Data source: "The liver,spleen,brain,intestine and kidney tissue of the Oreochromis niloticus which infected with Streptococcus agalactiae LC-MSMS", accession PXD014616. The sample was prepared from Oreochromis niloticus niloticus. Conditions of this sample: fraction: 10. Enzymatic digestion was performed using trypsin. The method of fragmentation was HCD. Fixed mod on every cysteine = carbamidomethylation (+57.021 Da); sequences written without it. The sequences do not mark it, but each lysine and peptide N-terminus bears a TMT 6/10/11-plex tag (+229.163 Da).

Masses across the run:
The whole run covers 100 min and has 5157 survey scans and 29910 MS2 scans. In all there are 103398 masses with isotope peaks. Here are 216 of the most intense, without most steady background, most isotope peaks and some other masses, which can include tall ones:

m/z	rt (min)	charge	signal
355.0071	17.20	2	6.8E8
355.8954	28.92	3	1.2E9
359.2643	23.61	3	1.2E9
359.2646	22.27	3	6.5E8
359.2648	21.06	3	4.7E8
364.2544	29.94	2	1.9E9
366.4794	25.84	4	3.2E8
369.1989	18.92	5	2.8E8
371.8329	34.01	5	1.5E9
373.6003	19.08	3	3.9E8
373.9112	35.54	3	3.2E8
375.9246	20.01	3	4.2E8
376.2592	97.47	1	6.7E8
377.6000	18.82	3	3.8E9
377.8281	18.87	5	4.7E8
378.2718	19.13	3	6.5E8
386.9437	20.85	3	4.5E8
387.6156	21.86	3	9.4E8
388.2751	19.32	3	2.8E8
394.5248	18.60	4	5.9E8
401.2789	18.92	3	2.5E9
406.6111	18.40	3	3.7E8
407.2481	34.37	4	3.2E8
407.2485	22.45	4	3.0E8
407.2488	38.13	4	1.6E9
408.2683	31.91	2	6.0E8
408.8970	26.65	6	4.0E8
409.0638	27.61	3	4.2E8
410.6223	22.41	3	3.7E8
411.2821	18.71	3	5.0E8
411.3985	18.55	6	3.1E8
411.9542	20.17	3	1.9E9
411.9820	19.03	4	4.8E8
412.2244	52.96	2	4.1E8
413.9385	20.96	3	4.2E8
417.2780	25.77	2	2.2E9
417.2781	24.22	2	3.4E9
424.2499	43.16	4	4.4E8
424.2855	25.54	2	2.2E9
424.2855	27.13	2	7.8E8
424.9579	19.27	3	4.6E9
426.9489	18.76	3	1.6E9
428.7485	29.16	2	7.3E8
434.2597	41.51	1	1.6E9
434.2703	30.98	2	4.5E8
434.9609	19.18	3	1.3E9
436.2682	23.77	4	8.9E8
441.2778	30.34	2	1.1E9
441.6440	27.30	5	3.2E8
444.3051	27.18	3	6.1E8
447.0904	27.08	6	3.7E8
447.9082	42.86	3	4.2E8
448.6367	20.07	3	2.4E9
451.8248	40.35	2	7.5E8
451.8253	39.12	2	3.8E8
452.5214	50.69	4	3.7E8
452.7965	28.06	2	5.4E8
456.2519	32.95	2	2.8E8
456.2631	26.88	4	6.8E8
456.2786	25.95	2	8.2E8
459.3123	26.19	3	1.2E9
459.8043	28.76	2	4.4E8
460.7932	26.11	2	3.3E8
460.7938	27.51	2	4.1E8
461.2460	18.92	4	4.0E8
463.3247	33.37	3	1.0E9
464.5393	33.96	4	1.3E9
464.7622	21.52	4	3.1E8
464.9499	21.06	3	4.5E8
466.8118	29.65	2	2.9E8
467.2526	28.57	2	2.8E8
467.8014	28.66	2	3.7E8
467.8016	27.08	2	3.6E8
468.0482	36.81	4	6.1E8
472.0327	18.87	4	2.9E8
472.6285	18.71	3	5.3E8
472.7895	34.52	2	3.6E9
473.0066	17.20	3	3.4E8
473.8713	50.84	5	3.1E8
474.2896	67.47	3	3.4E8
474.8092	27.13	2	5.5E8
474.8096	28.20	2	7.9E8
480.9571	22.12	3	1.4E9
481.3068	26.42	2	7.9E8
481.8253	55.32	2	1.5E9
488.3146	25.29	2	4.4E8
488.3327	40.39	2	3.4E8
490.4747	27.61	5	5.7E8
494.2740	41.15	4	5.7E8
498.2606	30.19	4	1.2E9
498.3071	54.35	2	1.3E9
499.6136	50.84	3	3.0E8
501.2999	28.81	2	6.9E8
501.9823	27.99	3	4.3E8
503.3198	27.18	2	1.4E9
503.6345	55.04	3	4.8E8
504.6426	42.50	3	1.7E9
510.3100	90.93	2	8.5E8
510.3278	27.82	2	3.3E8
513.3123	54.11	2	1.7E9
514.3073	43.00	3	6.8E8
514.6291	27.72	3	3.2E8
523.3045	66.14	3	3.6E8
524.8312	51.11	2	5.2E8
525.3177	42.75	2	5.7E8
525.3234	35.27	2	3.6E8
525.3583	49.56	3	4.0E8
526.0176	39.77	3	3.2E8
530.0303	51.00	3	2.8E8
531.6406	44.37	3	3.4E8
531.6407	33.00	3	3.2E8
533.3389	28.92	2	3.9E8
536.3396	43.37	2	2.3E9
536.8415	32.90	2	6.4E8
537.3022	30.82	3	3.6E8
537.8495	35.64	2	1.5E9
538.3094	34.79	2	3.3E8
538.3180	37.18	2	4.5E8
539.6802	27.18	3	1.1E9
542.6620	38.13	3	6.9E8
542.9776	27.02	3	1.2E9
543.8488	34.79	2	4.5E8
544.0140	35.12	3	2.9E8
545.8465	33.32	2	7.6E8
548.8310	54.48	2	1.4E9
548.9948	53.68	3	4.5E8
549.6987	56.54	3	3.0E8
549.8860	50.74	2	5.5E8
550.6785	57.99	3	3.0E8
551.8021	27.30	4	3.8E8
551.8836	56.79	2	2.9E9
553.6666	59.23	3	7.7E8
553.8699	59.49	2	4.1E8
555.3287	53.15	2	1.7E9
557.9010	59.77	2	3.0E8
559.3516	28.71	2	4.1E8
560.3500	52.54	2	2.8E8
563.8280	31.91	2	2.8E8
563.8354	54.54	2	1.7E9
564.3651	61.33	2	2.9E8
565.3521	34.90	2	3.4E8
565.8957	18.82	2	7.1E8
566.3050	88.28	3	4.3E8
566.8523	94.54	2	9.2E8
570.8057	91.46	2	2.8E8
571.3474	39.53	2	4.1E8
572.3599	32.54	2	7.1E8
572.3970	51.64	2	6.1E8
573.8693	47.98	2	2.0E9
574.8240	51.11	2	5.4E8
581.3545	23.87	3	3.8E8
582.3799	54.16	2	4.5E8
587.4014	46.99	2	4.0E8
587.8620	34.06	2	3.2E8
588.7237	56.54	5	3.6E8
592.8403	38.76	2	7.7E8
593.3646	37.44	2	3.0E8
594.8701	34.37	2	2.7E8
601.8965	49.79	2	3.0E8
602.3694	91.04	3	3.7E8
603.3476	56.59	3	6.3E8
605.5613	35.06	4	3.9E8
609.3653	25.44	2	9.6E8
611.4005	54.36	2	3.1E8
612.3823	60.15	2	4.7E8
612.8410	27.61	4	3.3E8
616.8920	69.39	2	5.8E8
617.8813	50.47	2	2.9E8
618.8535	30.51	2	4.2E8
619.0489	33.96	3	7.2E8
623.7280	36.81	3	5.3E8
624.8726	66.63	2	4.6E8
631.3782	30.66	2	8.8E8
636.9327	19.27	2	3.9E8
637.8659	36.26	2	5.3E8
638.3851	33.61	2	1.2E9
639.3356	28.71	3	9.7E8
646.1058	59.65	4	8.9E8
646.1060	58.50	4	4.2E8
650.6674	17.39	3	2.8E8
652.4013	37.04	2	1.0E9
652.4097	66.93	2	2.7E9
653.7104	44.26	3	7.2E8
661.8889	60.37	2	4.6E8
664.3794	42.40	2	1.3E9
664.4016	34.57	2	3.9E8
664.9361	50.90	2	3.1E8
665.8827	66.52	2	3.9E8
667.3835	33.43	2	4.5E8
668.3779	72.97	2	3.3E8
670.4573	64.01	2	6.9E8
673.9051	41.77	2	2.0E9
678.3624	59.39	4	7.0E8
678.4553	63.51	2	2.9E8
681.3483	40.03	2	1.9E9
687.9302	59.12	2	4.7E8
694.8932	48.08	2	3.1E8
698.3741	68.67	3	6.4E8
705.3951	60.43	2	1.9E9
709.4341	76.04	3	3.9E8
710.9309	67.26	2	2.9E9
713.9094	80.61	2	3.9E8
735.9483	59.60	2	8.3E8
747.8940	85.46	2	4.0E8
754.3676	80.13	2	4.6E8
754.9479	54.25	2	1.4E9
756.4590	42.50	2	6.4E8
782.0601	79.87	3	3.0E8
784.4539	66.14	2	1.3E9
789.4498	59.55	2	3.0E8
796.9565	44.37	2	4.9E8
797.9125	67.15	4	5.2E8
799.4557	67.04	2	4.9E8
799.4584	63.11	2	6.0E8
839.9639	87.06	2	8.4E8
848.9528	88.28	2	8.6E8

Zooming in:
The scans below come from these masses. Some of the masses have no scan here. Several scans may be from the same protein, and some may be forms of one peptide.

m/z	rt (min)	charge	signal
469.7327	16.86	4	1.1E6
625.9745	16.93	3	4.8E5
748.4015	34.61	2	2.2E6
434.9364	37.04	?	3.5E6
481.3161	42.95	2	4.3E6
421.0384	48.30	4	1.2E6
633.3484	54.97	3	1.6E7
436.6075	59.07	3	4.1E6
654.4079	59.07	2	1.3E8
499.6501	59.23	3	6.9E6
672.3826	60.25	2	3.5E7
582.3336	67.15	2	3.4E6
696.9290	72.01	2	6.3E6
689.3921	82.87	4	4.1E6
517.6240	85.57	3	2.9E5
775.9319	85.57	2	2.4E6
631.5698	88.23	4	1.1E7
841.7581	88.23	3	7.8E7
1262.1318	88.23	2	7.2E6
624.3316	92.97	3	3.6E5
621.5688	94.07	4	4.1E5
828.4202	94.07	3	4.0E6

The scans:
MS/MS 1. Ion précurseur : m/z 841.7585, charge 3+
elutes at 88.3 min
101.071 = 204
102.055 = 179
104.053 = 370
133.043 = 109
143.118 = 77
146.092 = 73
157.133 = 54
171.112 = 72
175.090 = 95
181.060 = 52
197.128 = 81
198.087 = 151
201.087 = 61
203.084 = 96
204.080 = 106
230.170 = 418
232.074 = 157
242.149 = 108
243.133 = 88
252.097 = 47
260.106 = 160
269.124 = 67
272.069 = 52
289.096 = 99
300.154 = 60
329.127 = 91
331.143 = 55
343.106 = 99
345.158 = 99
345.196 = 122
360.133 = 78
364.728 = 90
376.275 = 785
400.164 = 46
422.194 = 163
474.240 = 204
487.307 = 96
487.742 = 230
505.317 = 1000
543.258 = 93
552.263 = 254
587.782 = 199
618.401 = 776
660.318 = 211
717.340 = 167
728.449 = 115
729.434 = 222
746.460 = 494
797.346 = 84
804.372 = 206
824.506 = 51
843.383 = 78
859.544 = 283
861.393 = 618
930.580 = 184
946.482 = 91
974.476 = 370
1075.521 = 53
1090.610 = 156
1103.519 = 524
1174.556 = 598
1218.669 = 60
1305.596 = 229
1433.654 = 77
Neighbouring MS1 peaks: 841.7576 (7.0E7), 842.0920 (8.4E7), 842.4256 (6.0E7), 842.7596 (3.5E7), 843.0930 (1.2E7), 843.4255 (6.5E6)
Best candidate: DEWGSGLEAMQCALQLEK (confidence 0.99)
Protein: a variant or close relative of Ferritin (LOC109202011, I3JH74)
Interpreted peaks: 101.071 immonium Q; 102.055 immonium E; 104.053 immonium M; 133.043 immonium C(cam); 143.118 int(GL-28); 171.112 int(GL); 175.090 int(AM-28); 201.087 int(EA); 203.084 int(AM); 204.080 int(CA-28); 230.170 intact tag; 232.074 int(CA); 242.149 int(LQ); 243.133 int(LE); 260.106 int(MQ); 289.096 int(QC); 300.154 int(GLE); 331.143 int(AMQ); 345.158 int(CAL); 345.196 b1; 360.133 int(QCA); 364.728 y4-18^2; 376.275 y1; 474.240 b2; 487.307 y2-18; 505.317 y2; 618.401 y3; 660.318 b3; 717.340 b4; 728.449 y4-18; 729.434 y4-17; 746.460 y4; 804.372 b5; 843.383 b6-18; 859.544 y5; 861.393 b6; 930.580 y6; 946.482 a7; 974.476 b7; 1075.521 a8; 1090.610 y7; 1103.519 b8; 1174.556 b9; 1218.669 y8; 1305.596 b10; 1433.654 b11

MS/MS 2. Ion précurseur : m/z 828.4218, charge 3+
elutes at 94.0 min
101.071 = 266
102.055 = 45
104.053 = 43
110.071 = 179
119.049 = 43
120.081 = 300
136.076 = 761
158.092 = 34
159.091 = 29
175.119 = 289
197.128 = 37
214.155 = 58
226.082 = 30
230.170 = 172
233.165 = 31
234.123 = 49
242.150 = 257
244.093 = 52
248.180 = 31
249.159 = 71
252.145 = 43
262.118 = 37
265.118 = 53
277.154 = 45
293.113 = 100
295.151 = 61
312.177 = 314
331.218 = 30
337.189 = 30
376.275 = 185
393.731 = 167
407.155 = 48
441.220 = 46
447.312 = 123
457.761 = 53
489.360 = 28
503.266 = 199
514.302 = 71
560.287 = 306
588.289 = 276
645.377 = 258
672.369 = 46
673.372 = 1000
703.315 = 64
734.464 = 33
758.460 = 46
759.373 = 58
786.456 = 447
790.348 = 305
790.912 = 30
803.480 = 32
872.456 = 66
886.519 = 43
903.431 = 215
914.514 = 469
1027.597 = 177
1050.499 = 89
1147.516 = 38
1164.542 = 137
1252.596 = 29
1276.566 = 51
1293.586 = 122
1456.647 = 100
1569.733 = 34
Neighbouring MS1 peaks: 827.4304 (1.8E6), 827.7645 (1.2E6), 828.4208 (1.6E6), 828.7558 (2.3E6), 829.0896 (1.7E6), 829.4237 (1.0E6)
Best candidate: TGDGIIQLYENFISDFEHR (confidence 0.99)
Protein: 26S proteasome non-ATPase regulatory subunit 13 (PSMD13, I3KER8)
Interpreted peaks: 101.071 immonium Q; 102.055 immonium E; 110.071 immonium H; 120.081 immonium F; 136.076 immonium Y; 158.092 y1-17; 175.119 y1; 214.155 int(IQ-28); 226.082 int(EN-18); 230.170 intact tag; 234.123 int(NF-28); 242.150 int(IQ); 244.093 int(EN); 249.159 int(LY-28); 262.118 int(NF); 265.118 int(YE-28); 277.154 int(LY); 293.113 int(YE); 295.151 y2-17; 312.177 y2; 331.218 b1; 407.155 int(YEN); 441.220 y3; 503.266 b3; 560.287 b4; 588.289 y4; 645.377 a5; 673.372 b5; 703.315 y5; 758.460 a6; 786.456 b6; 790.348 y6; 886.519 a7; 903.431 y7; 914.514 b7; 1027.597 b8; 1050.499 y8; 1147.516 y9-17; 1164.542 y9; 1276.566 y10-17; 1293.586 y10; 1456.647 y11; 1569.733 y12

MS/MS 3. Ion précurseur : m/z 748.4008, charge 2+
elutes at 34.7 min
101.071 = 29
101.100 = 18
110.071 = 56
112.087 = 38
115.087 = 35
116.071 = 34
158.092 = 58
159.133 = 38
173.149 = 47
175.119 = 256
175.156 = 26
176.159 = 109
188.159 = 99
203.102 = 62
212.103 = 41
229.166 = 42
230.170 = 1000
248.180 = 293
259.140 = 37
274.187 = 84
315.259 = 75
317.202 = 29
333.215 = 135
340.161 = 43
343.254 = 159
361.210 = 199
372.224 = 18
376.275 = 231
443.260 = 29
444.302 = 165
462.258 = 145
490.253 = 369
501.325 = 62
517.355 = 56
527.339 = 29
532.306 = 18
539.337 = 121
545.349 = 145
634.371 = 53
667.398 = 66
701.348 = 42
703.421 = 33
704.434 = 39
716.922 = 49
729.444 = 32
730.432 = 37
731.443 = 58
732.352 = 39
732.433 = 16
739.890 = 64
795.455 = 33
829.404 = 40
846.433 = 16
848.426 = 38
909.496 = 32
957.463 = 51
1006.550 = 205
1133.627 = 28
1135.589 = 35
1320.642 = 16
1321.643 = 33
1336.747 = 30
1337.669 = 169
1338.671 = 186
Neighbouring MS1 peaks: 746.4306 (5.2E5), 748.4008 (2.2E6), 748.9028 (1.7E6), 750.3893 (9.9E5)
Best candidate: MEPNQQYK (confidence 0.99)
Protein: Cytochrome c oxidase subunit NDUFA4 (A0A669EZH0)
Interpreted peaks: 101.071 immonium Q; 230.170 intact tag; 333.215 a1; 340.161 int(PNQ); 361.210 b1; 376.275 y1; 462.258 a2; 490.253 b2; 539.337 y2; 667.398 y3; 701.348 b4; 739.890 parent-17^2; 795.455 y4; 829.404 b5; 909.496 y5; 957.463 b6; 1006.550 y6; 1135.589 y7

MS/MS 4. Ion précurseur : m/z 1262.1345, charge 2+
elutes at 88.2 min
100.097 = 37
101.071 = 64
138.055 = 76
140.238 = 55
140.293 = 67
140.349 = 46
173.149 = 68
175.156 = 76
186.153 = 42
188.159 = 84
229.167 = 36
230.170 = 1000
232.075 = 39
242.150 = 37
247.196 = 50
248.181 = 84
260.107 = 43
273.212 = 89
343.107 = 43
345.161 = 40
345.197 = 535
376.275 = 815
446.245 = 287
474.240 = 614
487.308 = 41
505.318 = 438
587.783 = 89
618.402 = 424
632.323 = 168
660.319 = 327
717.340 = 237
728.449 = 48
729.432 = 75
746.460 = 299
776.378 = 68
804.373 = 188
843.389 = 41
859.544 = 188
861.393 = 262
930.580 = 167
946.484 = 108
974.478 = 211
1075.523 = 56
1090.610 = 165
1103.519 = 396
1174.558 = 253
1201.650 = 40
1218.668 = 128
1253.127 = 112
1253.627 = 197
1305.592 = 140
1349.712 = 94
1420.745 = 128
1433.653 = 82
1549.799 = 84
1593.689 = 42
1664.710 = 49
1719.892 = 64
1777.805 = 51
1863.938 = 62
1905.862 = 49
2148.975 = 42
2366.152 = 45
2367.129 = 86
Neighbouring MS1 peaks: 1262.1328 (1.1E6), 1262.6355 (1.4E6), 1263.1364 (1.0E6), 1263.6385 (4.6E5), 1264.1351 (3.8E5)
The same neutral mass as scan 1, in a different charge state and at about the same time. The peaks in common include that scan's y1, y2, y3, y4, y5, y6, y7 and y8.
Best candidate: DEWGSGLEAMQCALQLEK (confidence 0.99)
Protein: a variant or close relative of Ferritin (LOC109202011, I3JH74)
Interpreted peaks: 101.071 immonium Q; 230.170 intact tag; 232.075 int(CA); 242.150 int(LQ); 260.107 int(MQ); 345.161 int(CAL); 345.197 b1; 376.275 y1; 446.245 a2; 474.240 b2; 487.308 y2-18; 505.318 y2; 618.402 y3; 632.323 a3; 660.319 b3; 717.340 b4; 728.449 y4-18; 729.432 y4-17; 746.460 y4; 776.378 a5; 804.373 b5; 843.389 b6-18; 859.544 y5; 861.393 b6; 930.580 y6; 946.484 a7; 974.478 b7; 1075.523 a8; 1090.610 y7; 1103.519 b8; 1174.558 b9; 1201.650 y8-17; 1218.668 y8; 1253.127 parent-18^2; 1253.627 parent-17^2; 1305.592 b10; 1349.712 y9; 1420.745 y10; 1433.653 b11; 1549.799 y11; 1593.689 b12; 1664.710 b13; 1719.892 y13; 1777.805 b14; 1863.938 y15; 1905.862 b15

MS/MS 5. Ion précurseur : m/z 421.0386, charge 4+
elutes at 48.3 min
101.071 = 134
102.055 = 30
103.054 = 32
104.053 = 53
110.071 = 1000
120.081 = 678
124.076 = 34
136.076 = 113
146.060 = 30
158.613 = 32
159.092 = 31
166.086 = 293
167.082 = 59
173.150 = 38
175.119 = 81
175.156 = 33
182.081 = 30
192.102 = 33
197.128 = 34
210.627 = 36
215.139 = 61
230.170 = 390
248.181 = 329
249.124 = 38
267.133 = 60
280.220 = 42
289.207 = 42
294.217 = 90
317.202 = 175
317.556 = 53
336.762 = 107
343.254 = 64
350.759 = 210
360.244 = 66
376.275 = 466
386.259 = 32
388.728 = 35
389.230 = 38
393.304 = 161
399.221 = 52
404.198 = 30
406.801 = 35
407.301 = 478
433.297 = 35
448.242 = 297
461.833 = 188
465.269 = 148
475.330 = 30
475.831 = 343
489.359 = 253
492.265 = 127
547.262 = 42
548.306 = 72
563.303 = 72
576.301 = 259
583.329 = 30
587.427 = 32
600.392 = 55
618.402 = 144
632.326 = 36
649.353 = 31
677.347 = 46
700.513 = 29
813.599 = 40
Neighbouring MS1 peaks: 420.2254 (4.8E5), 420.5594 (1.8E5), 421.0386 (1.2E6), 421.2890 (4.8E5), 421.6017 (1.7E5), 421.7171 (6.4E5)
Best candidate: KLIHLEIK (confidence 0.99)
Protein: Dual specificity mitogen-activated protein kinase kinase 2 (map2k2b, A0A669F6A5)
Interpreted peaks: 102.055 immonium E; 110.071 immonium H; 230.170 intact tag; 294.217 b1^2; 317.556 b4^3; 350.759 b2^2; 376.275 y1; 407.301 b3^2; 475.831 b4^2; 489.359 y2; 587.427 b1; 600.392 y3-18; 618.402 y3; 700.513 b2; 813.599 b3

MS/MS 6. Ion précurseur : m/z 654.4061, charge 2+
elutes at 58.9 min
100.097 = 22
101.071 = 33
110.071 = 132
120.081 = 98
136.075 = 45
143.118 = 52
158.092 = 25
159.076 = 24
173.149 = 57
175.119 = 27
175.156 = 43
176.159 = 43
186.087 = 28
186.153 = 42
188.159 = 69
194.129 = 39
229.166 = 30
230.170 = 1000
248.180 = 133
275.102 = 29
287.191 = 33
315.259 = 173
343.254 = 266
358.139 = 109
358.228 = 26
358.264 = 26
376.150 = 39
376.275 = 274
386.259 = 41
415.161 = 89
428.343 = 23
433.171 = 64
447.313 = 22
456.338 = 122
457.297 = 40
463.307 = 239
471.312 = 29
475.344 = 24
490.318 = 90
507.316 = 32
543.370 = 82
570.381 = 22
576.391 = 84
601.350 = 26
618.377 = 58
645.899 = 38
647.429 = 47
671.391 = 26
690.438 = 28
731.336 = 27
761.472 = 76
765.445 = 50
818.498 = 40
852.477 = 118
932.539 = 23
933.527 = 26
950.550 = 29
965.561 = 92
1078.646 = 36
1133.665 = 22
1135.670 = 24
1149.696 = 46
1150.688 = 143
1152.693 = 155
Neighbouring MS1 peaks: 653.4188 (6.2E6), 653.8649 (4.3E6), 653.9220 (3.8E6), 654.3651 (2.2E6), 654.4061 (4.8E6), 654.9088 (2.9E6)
Best candidate: LLSFQNK (confidence 0.99)
Protein: Ferritin (LOC109202011, I3JH74)
Interpreted peaks: 101.071 immonium Q; 120.081 immonium F; 230.170 intact tag; 315.259 a1; 343.254 b1; 358.264 y1-18; 376.275 y1; 428.343 a2; 456.338 b2; 490.318 y2; 543.370 b3; 601.350 y3-17; 618.377 y3; 645.899 parent-17^2; 690.438 b4; 765.445 y4; 818.498 b5; 852.477 y5; 932.539 b6; 965.561 y6

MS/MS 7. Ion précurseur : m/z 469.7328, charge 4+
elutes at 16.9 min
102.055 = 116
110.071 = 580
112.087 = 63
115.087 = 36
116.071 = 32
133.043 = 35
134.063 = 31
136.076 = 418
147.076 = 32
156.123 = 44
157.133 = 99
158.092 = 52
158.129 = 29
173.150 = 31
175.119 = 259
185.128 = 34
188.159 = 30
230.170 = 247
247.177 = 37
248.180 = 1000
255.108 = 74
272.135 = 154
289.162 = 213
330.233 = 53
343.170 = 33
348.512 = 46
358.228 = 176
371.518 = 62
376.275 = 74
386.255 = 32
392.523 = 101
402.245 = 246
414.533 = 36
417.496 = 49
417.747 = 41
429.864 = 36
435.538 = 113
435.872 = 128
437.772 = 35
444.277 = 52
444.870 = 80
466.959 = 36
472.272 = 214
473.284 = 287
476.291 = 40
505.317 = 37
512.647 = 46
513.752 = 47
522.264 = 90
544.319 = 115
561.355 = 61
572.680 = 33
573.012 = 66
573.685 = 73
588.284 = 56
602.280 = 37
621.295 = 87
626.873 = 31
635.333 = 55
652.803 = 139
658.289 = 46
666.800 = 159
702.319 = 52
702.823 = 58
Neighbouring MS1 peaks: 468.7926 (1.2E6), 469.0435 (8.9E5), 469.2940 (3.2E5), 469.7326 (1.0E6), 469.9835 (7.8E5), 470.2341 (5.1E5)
Best candidate: QNYHRDCEAAINR (confidence 0.99)
Protein: Ferritin (LOC109202011, I3JH74)
Interpreted peaks: 102.055 immonium E; 110.071 immonium H; 112.087 immonium R-17; 133.043 immonium C(cam); 136.076 immonium Y; 157.133 int(AI-28); 158.092 y1-17; 175.119 y1; 185.128 int(AI); 230.170 intact tag; 272.135 y2-17; 289.162 y2; 330.233 a1; 348.512 b6^3; 358.228 b1; 402.245 y3; 414.533 y10^3; 444.277 a2; 444.870 b8^3; 472.272 b2; 473.284 y4; 513.752 b6-17^2; 522.264 b6^2; 544.319 y5; 602.280 b7^2; 621.295 y10^2; 635.333 b3; 658.289 b8-17^2; 666.800 b8^2; 702.319 b9^2; 702.823 y11^2

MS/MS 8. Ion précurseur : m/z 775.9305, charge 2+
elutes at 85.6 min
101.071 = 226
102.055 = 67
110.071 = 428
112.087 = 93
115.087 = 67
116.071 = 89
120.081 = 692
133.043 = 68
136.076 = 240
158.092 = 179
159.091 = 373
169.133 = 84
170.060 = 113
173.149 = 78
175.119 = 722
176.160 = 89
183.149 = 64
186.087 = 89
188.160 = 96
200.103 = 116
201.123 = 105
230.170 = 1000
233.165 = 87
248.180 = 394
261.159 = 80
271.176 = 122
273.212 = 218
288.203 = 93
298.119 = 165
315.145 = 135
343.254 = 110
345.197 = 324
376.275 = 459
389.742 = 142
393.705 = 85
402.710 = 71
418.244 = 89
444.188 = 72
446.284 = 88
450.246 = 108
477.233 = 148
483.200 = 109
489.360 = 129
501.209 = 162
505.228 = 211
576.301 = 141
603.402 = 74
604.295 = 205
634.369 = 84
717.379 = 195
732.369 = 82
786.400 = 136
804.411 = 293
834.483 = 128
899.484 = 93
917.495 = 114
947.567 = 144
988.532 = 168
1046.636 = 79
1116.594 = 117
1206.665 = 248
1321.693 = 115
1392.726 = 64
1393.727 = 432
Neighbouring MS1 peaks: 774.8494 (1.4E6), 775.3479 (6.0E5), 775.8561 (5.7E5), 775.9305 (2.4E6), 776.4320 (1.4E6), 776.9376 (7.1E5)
Best candidate: DCVLSIAQFLR (confidence 0.99)
Protein: Si:ch211-191j22.3 (A0A669B6T7)
Interpreted peaks: 101.071 immonium Q; 112.087 immonium R-17; 120.081 immonium F; 133.043 immonium C(cam); 158.092 y1-17; 175.119 y1; 200.103 int(AQ); 201.123 int(LS); 230.170 intact tag; 233.165 int(FL-28); 261.159 int(FL); 271.176 y2-17; 288.203 y2; 345.197 b1; 418.244 y3-17; 477.233 a2; 505.228 b2; 576.301 a3; 604.295 b3; 634.369 y5; 717.379 b4; 786.400 b5-18; 804.411 b5; 834.483 y7; 899.484 b6-18; 917.495 b6; 947.567 y8; 988.532 b7; 1046.636 y9; 1116.594 b8; 1206.665 y10

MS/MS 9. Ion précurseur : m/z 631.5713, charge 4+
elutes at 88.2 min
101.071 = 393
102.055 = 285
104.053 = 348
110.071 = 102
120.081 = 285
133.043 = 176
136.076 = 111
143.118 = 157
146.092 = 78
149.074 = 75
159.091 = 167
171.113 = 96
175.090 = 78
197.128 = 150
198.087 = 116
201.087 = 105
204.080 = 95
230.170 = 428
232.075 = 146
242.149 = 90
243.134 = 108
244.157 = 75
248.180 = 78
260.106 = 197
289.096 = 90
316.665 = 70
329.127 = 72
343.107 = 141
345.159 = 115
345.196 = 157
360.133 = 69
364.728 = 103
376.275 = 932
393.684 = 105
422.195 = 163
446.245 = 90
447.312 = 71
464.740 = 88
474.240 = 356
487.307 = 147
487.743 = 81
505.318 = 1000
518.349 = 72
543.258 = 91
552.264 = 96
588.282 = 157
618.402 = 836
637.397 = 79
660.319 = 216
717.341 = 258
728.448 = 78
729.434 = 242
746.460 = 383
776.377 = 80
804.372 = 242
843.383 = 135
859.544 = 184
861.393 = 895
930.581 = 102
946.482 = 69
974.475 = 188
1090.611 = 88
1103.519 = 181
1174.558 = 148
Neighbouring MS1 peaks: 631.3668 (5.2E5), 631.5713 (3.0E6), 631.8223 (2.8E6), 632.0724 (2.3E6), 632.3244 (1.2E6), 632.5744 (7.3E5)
Same neutral mass as scan 4, at another charge and at about the same time. Recurring here: that scan's b9, y1, y2, y3, y4, y5, y6 and y7.
Best candidate: DEWGSGLEAMQCALQLEK (confidence 0.99)
Protein: a variant or close relative of Ferritin (LOC109202011, I3JH74)
Interpreted peaks: 101.071 immonium Q; 102.055 immonium E; 104.053 immonium M; 133.043 immonium C(cam); 143.118 int(GL-28); 159.091 immonium W; 171.113 int(GL); 201.087 int(EA); 204.080 int(CA-28); 230.170 intact tag; 232.075 int(CA); 242.149 int(LQ); 243.134 int(LE); 244.157 y2-18^2; 260.106 int(MQ); 289.096 int(QC); 345.159 int(CAL); 345.196 b1; 360.133 int(QCA); 364.728 y4-18^2; 376.275 y1; 446.245 a2; 474.240 b2; 487.307 y2-18; 505.318 y2; 618.402 y3; 660.319 b3; 717.341 b4; 728.448 y4-18; 729.434 y4-17; 746.460 y4; 776.377 a5; 804.372 b5; 843.383 b6-18; 859.544 y5; 861.393 b6; 930.581 y6; 946.482 a7; 974.475 b7; 1090.611 y7; 1103.519 b8; 1174.558 b9

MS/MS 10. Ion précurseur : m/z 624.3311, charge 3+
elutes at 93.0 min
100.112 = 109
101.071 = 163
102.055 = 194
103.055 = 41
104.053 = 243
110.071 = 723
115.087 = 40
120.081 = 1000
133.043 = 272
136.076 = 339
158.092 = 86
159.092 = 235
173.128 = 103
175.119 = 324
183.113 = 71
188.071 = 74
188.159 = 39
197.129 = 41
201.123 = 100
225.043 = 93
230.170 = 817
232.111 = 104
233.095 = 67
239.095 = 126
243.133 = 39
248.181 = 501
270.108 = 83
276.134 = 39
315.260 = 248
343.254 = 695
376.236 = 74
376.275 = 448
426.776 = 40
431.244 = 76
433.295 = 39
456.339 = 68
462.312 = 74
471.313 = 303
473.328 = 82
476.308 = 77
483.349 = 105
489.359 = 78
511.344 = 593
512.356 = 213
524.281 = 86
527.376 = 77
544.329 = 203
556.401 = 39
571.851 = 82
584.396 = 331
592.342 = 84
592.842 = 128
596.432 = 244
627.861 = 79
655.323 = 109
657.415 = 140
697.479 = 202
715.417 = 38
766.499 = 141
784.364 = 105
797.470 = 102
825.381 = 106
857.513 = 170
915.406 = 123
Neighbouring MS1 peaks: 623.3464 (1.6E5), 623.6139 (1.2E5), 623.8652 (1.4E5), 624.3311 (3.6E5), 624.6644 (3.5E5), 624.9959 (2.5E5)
Best candidate: IQLLCVMEMTFTR (confidence 0.99)
Protein: 26S proteasome non-ATPase regulatory subunit 13 (PSMD13, I3KER8)
Interpreted peaks: 101.071 immonium Q; 102.055 immonium E; 104.053 immonium M; 120.081 immonium F; 133.043 immonium C(cam); 158.092 y1-17; 175.119 y1; 230.170 intact tag; 315.260 a1; 343.254 b1; 471.313 b2; 524.281 y4; 556.401 a3; 584.396 b3; 655.323 y5; 697.479 b4; 784.364 y6; 857.513 b5; 915.406 y7

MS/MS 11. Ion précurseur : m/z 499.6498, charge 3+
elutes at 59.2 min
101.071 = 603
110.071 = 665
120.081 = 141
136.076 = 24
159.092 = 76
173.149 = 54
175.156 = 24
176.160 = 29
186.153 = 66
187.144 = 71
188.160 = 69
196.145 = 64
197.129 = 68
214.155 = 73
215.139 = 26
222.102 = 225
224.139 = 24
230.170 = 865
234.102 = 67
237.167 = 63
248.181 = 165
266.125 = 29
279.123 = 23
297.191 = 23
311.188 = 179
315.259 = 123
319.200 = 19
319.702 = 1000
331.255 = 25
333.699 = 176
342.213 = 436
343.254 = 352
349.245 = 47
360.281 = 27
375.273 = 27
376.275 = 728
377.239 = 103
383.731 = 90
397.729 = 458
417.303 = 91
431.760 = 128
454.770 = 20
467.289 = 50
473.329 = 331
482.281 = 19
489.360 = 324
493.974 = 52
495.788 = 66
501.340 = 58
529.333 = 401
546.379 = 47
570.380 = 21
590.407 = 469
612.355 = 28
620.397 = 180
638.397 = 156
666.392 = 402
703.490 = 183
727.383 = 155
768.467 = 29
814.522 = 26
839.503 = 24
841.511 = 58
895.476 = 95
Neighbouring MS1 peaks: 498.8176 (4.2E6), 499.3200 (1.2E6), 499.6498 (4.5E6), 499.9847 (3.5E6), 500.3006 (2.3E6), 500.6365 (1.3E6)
Best candidate: LWHQLTLK (confidence 0.99)
Protein: 26S proteasome non-ATPase regulatory subunit 13 (PSMD13, I3KER8)
Interpreted peaks: 101.071 immonium Q; 110.071 immonium H; 159.092 immonium W; 187.144 int(LT-28); 197.129 int(LT-18); 215.139 int(LT); 230.170 intact tag; 266.125 int(HQ); 315.259 a1; 333.699 b3^2; 343.254 b1; 376.275 y1; 397.729 b4^2; 489.360 y2; 493.974 parent-17^3; 495.788 b6-18^2; 501.340 a2; 529.333 b2; 590.407 y3; 638.397 a3; 666.392 b3; 703.490 y4; 814.522 y5-17

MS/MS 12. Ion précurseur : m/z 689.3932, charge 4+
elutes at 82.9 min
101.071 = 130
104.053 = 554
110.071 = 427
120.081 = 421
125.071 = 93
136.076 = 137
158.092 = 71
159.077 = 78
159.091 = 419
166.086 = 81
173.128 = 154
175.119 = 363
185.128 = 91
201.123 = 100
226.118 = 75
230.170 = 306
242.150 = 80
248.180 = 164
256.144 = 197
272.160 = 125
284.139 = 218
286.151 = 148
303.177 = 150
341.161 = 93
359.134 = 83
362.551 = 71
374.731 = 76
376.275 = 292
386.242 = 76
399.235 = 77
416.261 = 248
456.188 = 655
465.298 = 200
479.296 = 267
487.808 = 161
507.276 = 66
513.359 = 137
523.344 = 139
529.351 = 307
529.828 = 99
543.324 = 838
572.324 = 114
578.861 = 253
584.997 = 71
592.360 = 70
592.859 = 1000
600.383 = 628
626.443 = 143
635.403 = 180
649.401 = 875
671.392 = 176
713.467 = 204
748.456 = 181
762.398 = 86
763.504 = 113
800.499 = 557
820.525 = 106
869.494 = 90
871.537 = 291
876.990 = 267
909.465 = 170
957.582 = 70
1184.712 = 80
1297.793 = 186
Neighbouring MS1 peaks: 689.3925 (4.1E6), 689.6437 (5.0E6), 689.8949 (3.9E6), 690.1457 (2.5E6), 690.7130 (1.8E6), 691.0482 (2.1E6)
Best candidate: IGLIHGHQVIPWGDMASLALLQR (confidence 0.99)
Protein: Vacuolar protein sorting-associated protein 29 (VPS29, I3K3D2)
Interpreted peaks: 101.071 immonium Q; 104.053 immonium M; 110.071 immonium H; 158.092 y1-17; 159.077 int(AS); 159.091 immonium W; 173.128 int(SL-28); 175.119 y1; 185.128 int(LA); 201.123 int(SL); 230.170 intact tag; 242.150 int(LQ); 256.144 int(PW-28); 272.160 int(ASL); 284.139 int(PW); 286.151 y2-17; 303.177 y2; 341.161 int(PWG); 359.134 int(WGD); 362.551 b8^3; 399.235 y3-17; 416.261 y3; 456.188 int(PWGD); 479.296 b7^2; 513.359 b3; 529.351 y4; 543.324 b8^2; 584.997 b14^3; 592.859 b9^2; 600.383 y5; 626.443 b4; 649.401 b10^2; 713.467 y6; 763.504 b5; 800.499 y7; 820.525 b6; 871.537 y8; 876.990 b14^2; 957.582 b7; 1184.712 b9; 1297.793 b10

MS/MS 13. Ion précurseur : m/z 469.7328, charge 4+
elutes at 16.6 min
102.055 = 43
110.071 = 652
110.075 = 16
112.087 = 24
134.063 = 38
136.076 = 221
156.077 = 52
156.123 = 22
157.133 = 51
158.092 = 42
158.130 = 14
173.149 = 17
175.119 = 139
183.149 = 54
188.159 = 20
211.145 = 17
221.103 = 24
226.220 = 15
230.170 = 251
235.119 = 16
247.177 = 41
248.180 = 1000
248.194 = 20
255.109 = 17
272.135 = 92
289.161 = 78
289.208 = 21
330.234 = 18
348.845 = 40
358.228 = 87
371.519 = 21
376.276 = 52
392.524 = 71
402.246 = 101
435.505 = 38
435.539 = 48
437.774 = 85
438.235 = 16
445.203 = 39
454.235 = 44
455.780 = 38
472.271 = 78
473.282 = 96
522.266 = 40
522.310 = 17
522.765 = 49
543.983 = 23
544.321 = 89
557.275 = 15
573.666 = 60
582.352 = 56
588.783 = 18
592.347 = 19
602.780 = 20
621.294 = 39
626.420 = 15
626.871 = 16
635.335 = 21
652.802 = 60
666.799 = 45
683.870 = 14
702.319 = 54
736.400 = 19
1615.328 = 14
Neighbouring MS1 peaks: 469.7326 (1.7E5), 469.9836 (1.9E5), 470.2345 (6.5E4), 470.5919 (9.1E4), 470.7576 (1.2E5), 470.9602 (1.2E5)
The same precursor as scan 7 and at about the same time. Recurring here: scan 7's b8^2, b9^2, y1, y2, y3, y4, y5 and y10^2.
Best candidate: QNYHRDCEAAINR (confidence 0.99)
Protein: Ferritin (LOC109202011, I3JH74)
Interpreted peaks: 102.055 immonium E; 110.071 immonium H; 112.087 immonium R-17; 136.076 immonium Y; 158.092 y1-17; 175.119 y1; 230.170 intact tag; 272.135 y2-17; 289.161 y2; 330.234 a1; 358.228 b1; 402.246 y3; 472.271 b2; 473.282 y4; 522.266 b6^2; 522.765 b6^2 iso1; 544.321 y5; 621.294 y10^2; 635.335 b3; 666.799 b8^2; 702.319 b9^2

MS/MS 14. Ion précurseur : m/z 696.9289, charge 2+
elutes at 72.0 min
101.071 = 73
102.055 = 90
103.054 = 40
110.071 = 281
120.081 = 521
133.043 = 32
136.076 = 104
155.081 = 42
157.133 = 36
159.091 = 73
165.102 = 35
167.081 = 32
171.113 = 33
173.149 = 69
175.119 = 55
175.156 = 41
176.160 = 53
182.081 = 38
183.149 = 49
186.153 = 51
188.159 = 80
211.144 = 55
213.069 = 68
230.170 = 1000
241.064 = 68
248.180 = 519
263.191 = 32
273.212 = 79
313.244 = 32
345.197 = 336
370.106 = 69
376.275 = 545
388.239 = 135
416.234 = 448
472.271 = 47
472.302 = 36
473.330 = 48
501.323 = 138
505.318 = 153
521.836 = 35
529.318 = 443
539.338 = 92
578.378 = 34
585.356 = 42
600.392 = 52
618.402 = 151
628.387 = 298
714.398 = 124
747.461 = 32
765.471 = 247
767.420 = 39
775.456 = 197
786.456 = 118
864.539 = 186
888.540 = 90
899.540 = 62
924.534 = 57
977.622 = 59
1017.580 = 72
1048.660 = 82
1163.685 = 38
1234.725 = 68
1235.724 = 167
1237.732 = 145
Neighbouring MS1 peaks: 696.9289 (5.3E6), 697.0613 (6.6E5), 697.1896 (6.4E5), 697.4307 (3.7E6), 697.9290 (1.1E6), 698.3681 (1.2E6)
Best candidate: DAIVFLEK (confidence 0.99)
Protein: 26S proteasome non-ATPase regulatory subunit 13 (PSMD13, I3KER8)
Interpreted peaks: 102.055 immonium E; 120.081 immonium F; 230.170 intact tag; 345.197 b1; 376.275 y1; 388.239 a2; 416.234 b2; 501.323 a3; 505.318 y2; 529.318 b3; 600.392 y3-18; 618.402 y3; 628.387 b4; 747.461 y4-18; 765.471 y4; 775.456 b5; 864.539 y5; 888.540 b6; 977.622 y6; 1017.580 b7; 1048.660 y7

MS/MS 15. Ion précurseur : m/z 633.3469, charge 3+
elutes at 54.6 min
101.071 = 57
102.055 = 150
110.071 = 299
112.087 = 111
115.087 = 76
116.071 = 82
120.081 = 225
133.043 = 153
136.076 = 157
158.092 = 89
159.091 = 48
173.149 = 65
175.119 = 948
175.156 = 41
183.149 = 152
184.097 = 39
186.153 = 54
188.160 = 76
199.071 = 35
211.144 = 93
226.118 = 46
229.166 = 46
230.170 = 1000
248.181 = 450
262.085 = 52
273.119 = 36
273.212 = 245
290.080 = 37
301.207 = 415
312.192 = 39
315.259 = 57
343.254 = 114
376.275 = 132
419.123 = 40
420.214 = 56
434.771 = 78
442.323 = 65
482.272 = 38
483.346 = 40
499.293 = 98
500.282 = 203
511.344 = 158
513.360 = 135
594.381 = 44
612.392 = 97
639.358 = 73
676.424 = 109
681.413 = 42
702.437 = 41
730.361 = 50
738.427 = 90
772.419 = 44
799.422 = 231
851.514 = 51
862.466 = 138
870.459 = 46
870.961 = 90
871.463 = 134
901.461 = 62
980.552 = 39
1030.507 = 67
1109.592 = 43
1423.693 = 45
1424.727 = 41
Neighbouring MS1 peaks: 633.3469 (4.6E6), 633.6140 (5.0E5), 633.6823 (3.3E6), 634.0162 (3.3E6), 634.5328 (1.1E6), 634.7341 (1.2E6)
Best candidate: none found

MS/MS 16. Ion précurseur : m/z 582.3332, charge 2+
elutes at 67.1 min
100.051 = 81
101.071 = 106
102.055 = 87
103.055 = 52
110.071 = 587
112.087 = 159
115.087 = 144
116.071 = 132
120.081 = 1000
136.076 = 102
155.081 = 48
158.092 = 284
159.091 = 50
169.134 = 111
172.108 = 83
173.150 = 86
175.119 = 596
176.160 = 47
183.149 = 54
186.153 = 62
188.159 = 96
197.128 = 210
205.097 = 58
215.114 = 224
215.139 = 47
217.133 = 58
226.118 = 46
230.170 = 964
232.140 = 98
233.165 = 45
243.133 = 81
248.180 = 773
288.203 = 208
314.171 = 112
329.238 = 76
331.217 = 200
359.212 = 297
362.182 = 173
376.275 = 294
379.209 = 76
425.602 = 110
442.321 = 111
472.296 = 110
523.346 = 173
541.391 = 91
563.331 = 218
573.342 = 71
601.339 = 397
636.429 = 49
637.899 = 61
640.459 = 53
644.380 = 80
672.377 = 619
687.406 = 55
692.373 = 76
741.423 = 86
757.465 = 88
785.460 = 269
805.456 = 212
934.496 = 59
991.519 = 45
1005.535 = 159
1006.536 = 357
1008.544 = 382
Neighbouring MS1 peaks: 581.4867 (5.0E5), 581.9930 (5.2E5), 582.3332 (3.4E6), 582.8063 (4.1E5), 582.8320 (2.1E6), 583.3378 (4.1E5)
Best candidate: ELEAIFGR (confidence 0.99)
Protein: Dual specificity mitogen-activated protein kinase kinase 2 (map2k2b, A0A669F6A5)
Interpreted peaks: 102.055 immonium E; 112.087 immonium R-17; 120.081 immonium F; 158.092 y1-17; 175.119 y1; 205.097 int(FG); 215.114 y2-17; 215.139 int(LE-28); 230.170 intact tag; 232.140 y2; 243.133 int(LE); 314.171 int(LEA); 331.217 a1; 359.212 b1; 362.182 y3-17; 379.209 y3; 472.296 b2; 563.331 y5; 573.342 a3; 601.339 b3; 644.380 a4; 672.377 b4; 692.373 y6; 757.465 a5; 785.460 b5; 805.456 y7

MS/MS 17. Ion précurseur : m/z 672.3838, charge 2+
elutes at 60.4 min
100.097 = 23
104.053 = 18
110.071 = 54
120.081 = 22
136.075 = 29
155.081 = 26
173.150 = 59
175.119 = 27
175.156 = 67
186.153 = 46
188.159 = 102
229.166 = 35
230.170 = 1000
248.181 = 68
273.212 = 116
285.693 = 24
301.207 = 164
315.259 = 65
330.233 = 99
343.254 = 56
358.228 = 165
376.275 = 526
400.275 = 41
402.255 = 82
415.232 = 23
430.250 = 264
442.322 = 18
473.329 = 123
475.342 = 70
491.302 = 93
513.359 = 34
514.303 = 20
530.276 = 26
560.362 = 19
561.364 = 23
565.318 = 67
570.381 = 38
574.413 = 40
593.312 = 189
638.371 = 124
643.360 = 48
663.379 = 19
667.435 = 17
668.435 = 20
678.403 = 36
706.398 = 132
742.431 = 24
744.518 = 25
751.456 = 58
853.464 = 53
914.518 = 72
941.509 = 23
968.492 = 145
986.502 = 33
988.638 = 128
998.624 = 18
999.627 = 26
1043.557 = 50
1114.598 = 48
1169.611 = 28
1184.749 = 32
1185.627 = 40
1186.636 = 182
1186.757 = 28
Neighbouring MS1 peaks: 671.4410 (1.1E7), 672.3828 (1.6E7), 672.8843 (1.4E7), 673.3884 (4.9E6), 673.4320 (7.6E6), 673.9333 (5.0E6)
Best candidate: AEYLFDK (confidence 0.99)
Protein: Ferritin (LOC109202011, I3JH74)
Interpreted peaks: 120.081 immonium F; 136.075 immonium Y; 230.170 intact tag; 273.212 a1; 301.207 b1; 376.275 y1; 402.255 a2; 430.250 b2; 491.302 y2; 565.318 a3; 593.312 b3; 638.371 y3; 663.379 parent-18^2; 678.403 a4; 706.398 b4; 751.456 y4; 853.464 b5; 914.518 y5; 968.492 b6; 1043.557 y6

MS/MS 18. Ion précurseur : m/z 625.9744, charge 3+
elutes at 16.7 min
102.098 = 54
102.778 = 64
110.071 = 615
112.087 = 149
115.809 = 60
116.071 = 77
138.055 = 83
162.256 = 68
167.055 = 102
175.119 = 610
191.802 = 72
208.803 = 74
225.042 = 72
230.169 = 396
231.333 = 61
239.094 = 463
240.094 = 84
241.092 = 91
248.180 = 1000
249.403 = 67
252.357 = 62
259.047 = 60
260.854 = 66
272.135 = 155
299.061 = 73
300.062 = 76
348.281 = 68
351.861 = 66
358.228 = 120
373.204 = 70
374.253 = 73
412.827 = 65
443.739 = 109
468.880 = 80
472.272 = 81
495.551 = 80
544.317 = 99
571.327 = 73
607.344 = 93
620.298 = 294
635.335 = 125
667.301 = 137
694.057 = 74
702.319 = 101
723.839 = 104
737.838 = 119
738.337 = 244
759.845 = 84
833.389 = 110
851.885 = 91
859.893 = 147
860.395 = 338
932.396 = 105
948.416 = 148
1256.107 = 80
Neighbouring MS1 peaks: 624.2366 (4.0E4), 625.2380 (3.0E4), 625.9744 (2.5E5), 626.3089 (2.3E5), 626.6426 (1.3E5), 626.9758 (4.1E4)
Same neutral mass as scan 7, at another charge and at about the same time. Recurring here: that scan's b1, b2, b3, b9^2, y1 and y5.
Best candidate: QNYHRDCEAAINR (confidence 0.99)
Protein: Ferritin (LOC109202011, I3JH74)
Interpreted peaks: 110.071 immonium H; 112.087 immonium R-17; 175.119 y1; 230.169 intact tag; 272.135 y2-17; 358.228 b1; 472.272 b2; 544.317 y5; 607.344 a3; 620.298 parent-17^3; 635.335 b3; 702.319 b9^2; 737.838 b10^2; 759.845 y12^2; 833.389 y7; 948.416 y8

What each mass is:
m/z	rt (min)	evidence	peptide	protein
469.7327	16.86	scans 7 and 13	QNYHRDCEAAINR	Ferritin (I3JH74)
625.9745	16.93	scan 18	QNYHRDCEAAINR	Ferritin (I3JH74)
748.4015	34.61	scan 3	MEPNQQYK	Cytochrome c oxidase subunit NDUFA4 (A0A669EZH0)
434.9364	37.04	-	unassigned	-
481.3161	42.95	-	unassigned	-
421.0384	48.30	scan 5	KLIHLEIK	map2k2b
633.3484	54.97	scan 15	unassigned	-
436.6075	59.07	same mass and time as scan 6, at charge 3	LLSFQNK	Ferritin (I3JH74)
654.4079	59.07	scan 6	LLSFQNK	Ferritin (I3JH74)
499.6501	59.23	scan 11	LWHQLTLK	PSMD13
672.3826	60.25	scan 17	AEYLFDK	Ferritin (I3JH74)
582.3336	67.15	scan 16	ELEAIFGR	map2k2b
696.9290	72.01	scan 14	DAIVFLEK	PSMD13
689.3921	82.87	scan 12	IGLIHGHQVIPWGDMASLALLQR	VPS29
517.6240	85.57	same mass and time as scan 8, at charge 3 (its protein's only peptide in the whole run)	DCVLSIAQFLR	Si:ch211-191j22.3 (A0A669B6T7) (rests on one peptide)
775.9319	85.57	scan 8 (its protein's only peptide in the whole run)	DCVLSIAQFLR	Si:ch211-191j22.3 (A0A669B6T7) (rests on one peptide)
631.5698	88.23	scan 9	DEWGSGLEAMQCALQLEK	a variant or close relative of Ferritin (I3JH74)
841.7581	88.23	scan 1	DEWGSGLEAMQCALQLEK	a variant or close relative of Ferritin (I3JH74)
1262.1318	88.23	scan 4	DEWGSGLEAMQCALQLEK	a variant or close relative of Ferritin (I3JH74)
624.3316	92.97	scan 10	IQLLCVMEMTFTR	PSMD13
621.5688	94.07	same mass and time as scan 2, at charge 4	TGDGIIQLYENFISDFEHR	PSMD13
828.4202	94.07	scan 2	TGDGIIQLYENFISDFEHR	PSMD13

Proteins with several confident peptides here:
- Scans 1, 4, 6, 7, 9, 13, 17 and 18: 4 peptides of Ferritin (LOC109202011, I3JH74) or of its close relatives.
- Scans 2, 10, 11 and 14: 4 peptides of 26S proteasome non-ATPase regulatory subunit 13 (PSMD13, I3KER8). These scans cover residues 35-42, 54-72, 94-101 and 274-286 of its 378 residues.
- Scans 5 and 16: 2 peptides of Dual specificity mitogen-activated protein kinase kinase 2 (map2k2b, A0A669F6A5). These scans cover residues 102-109 and 275-282 of its 397 residues.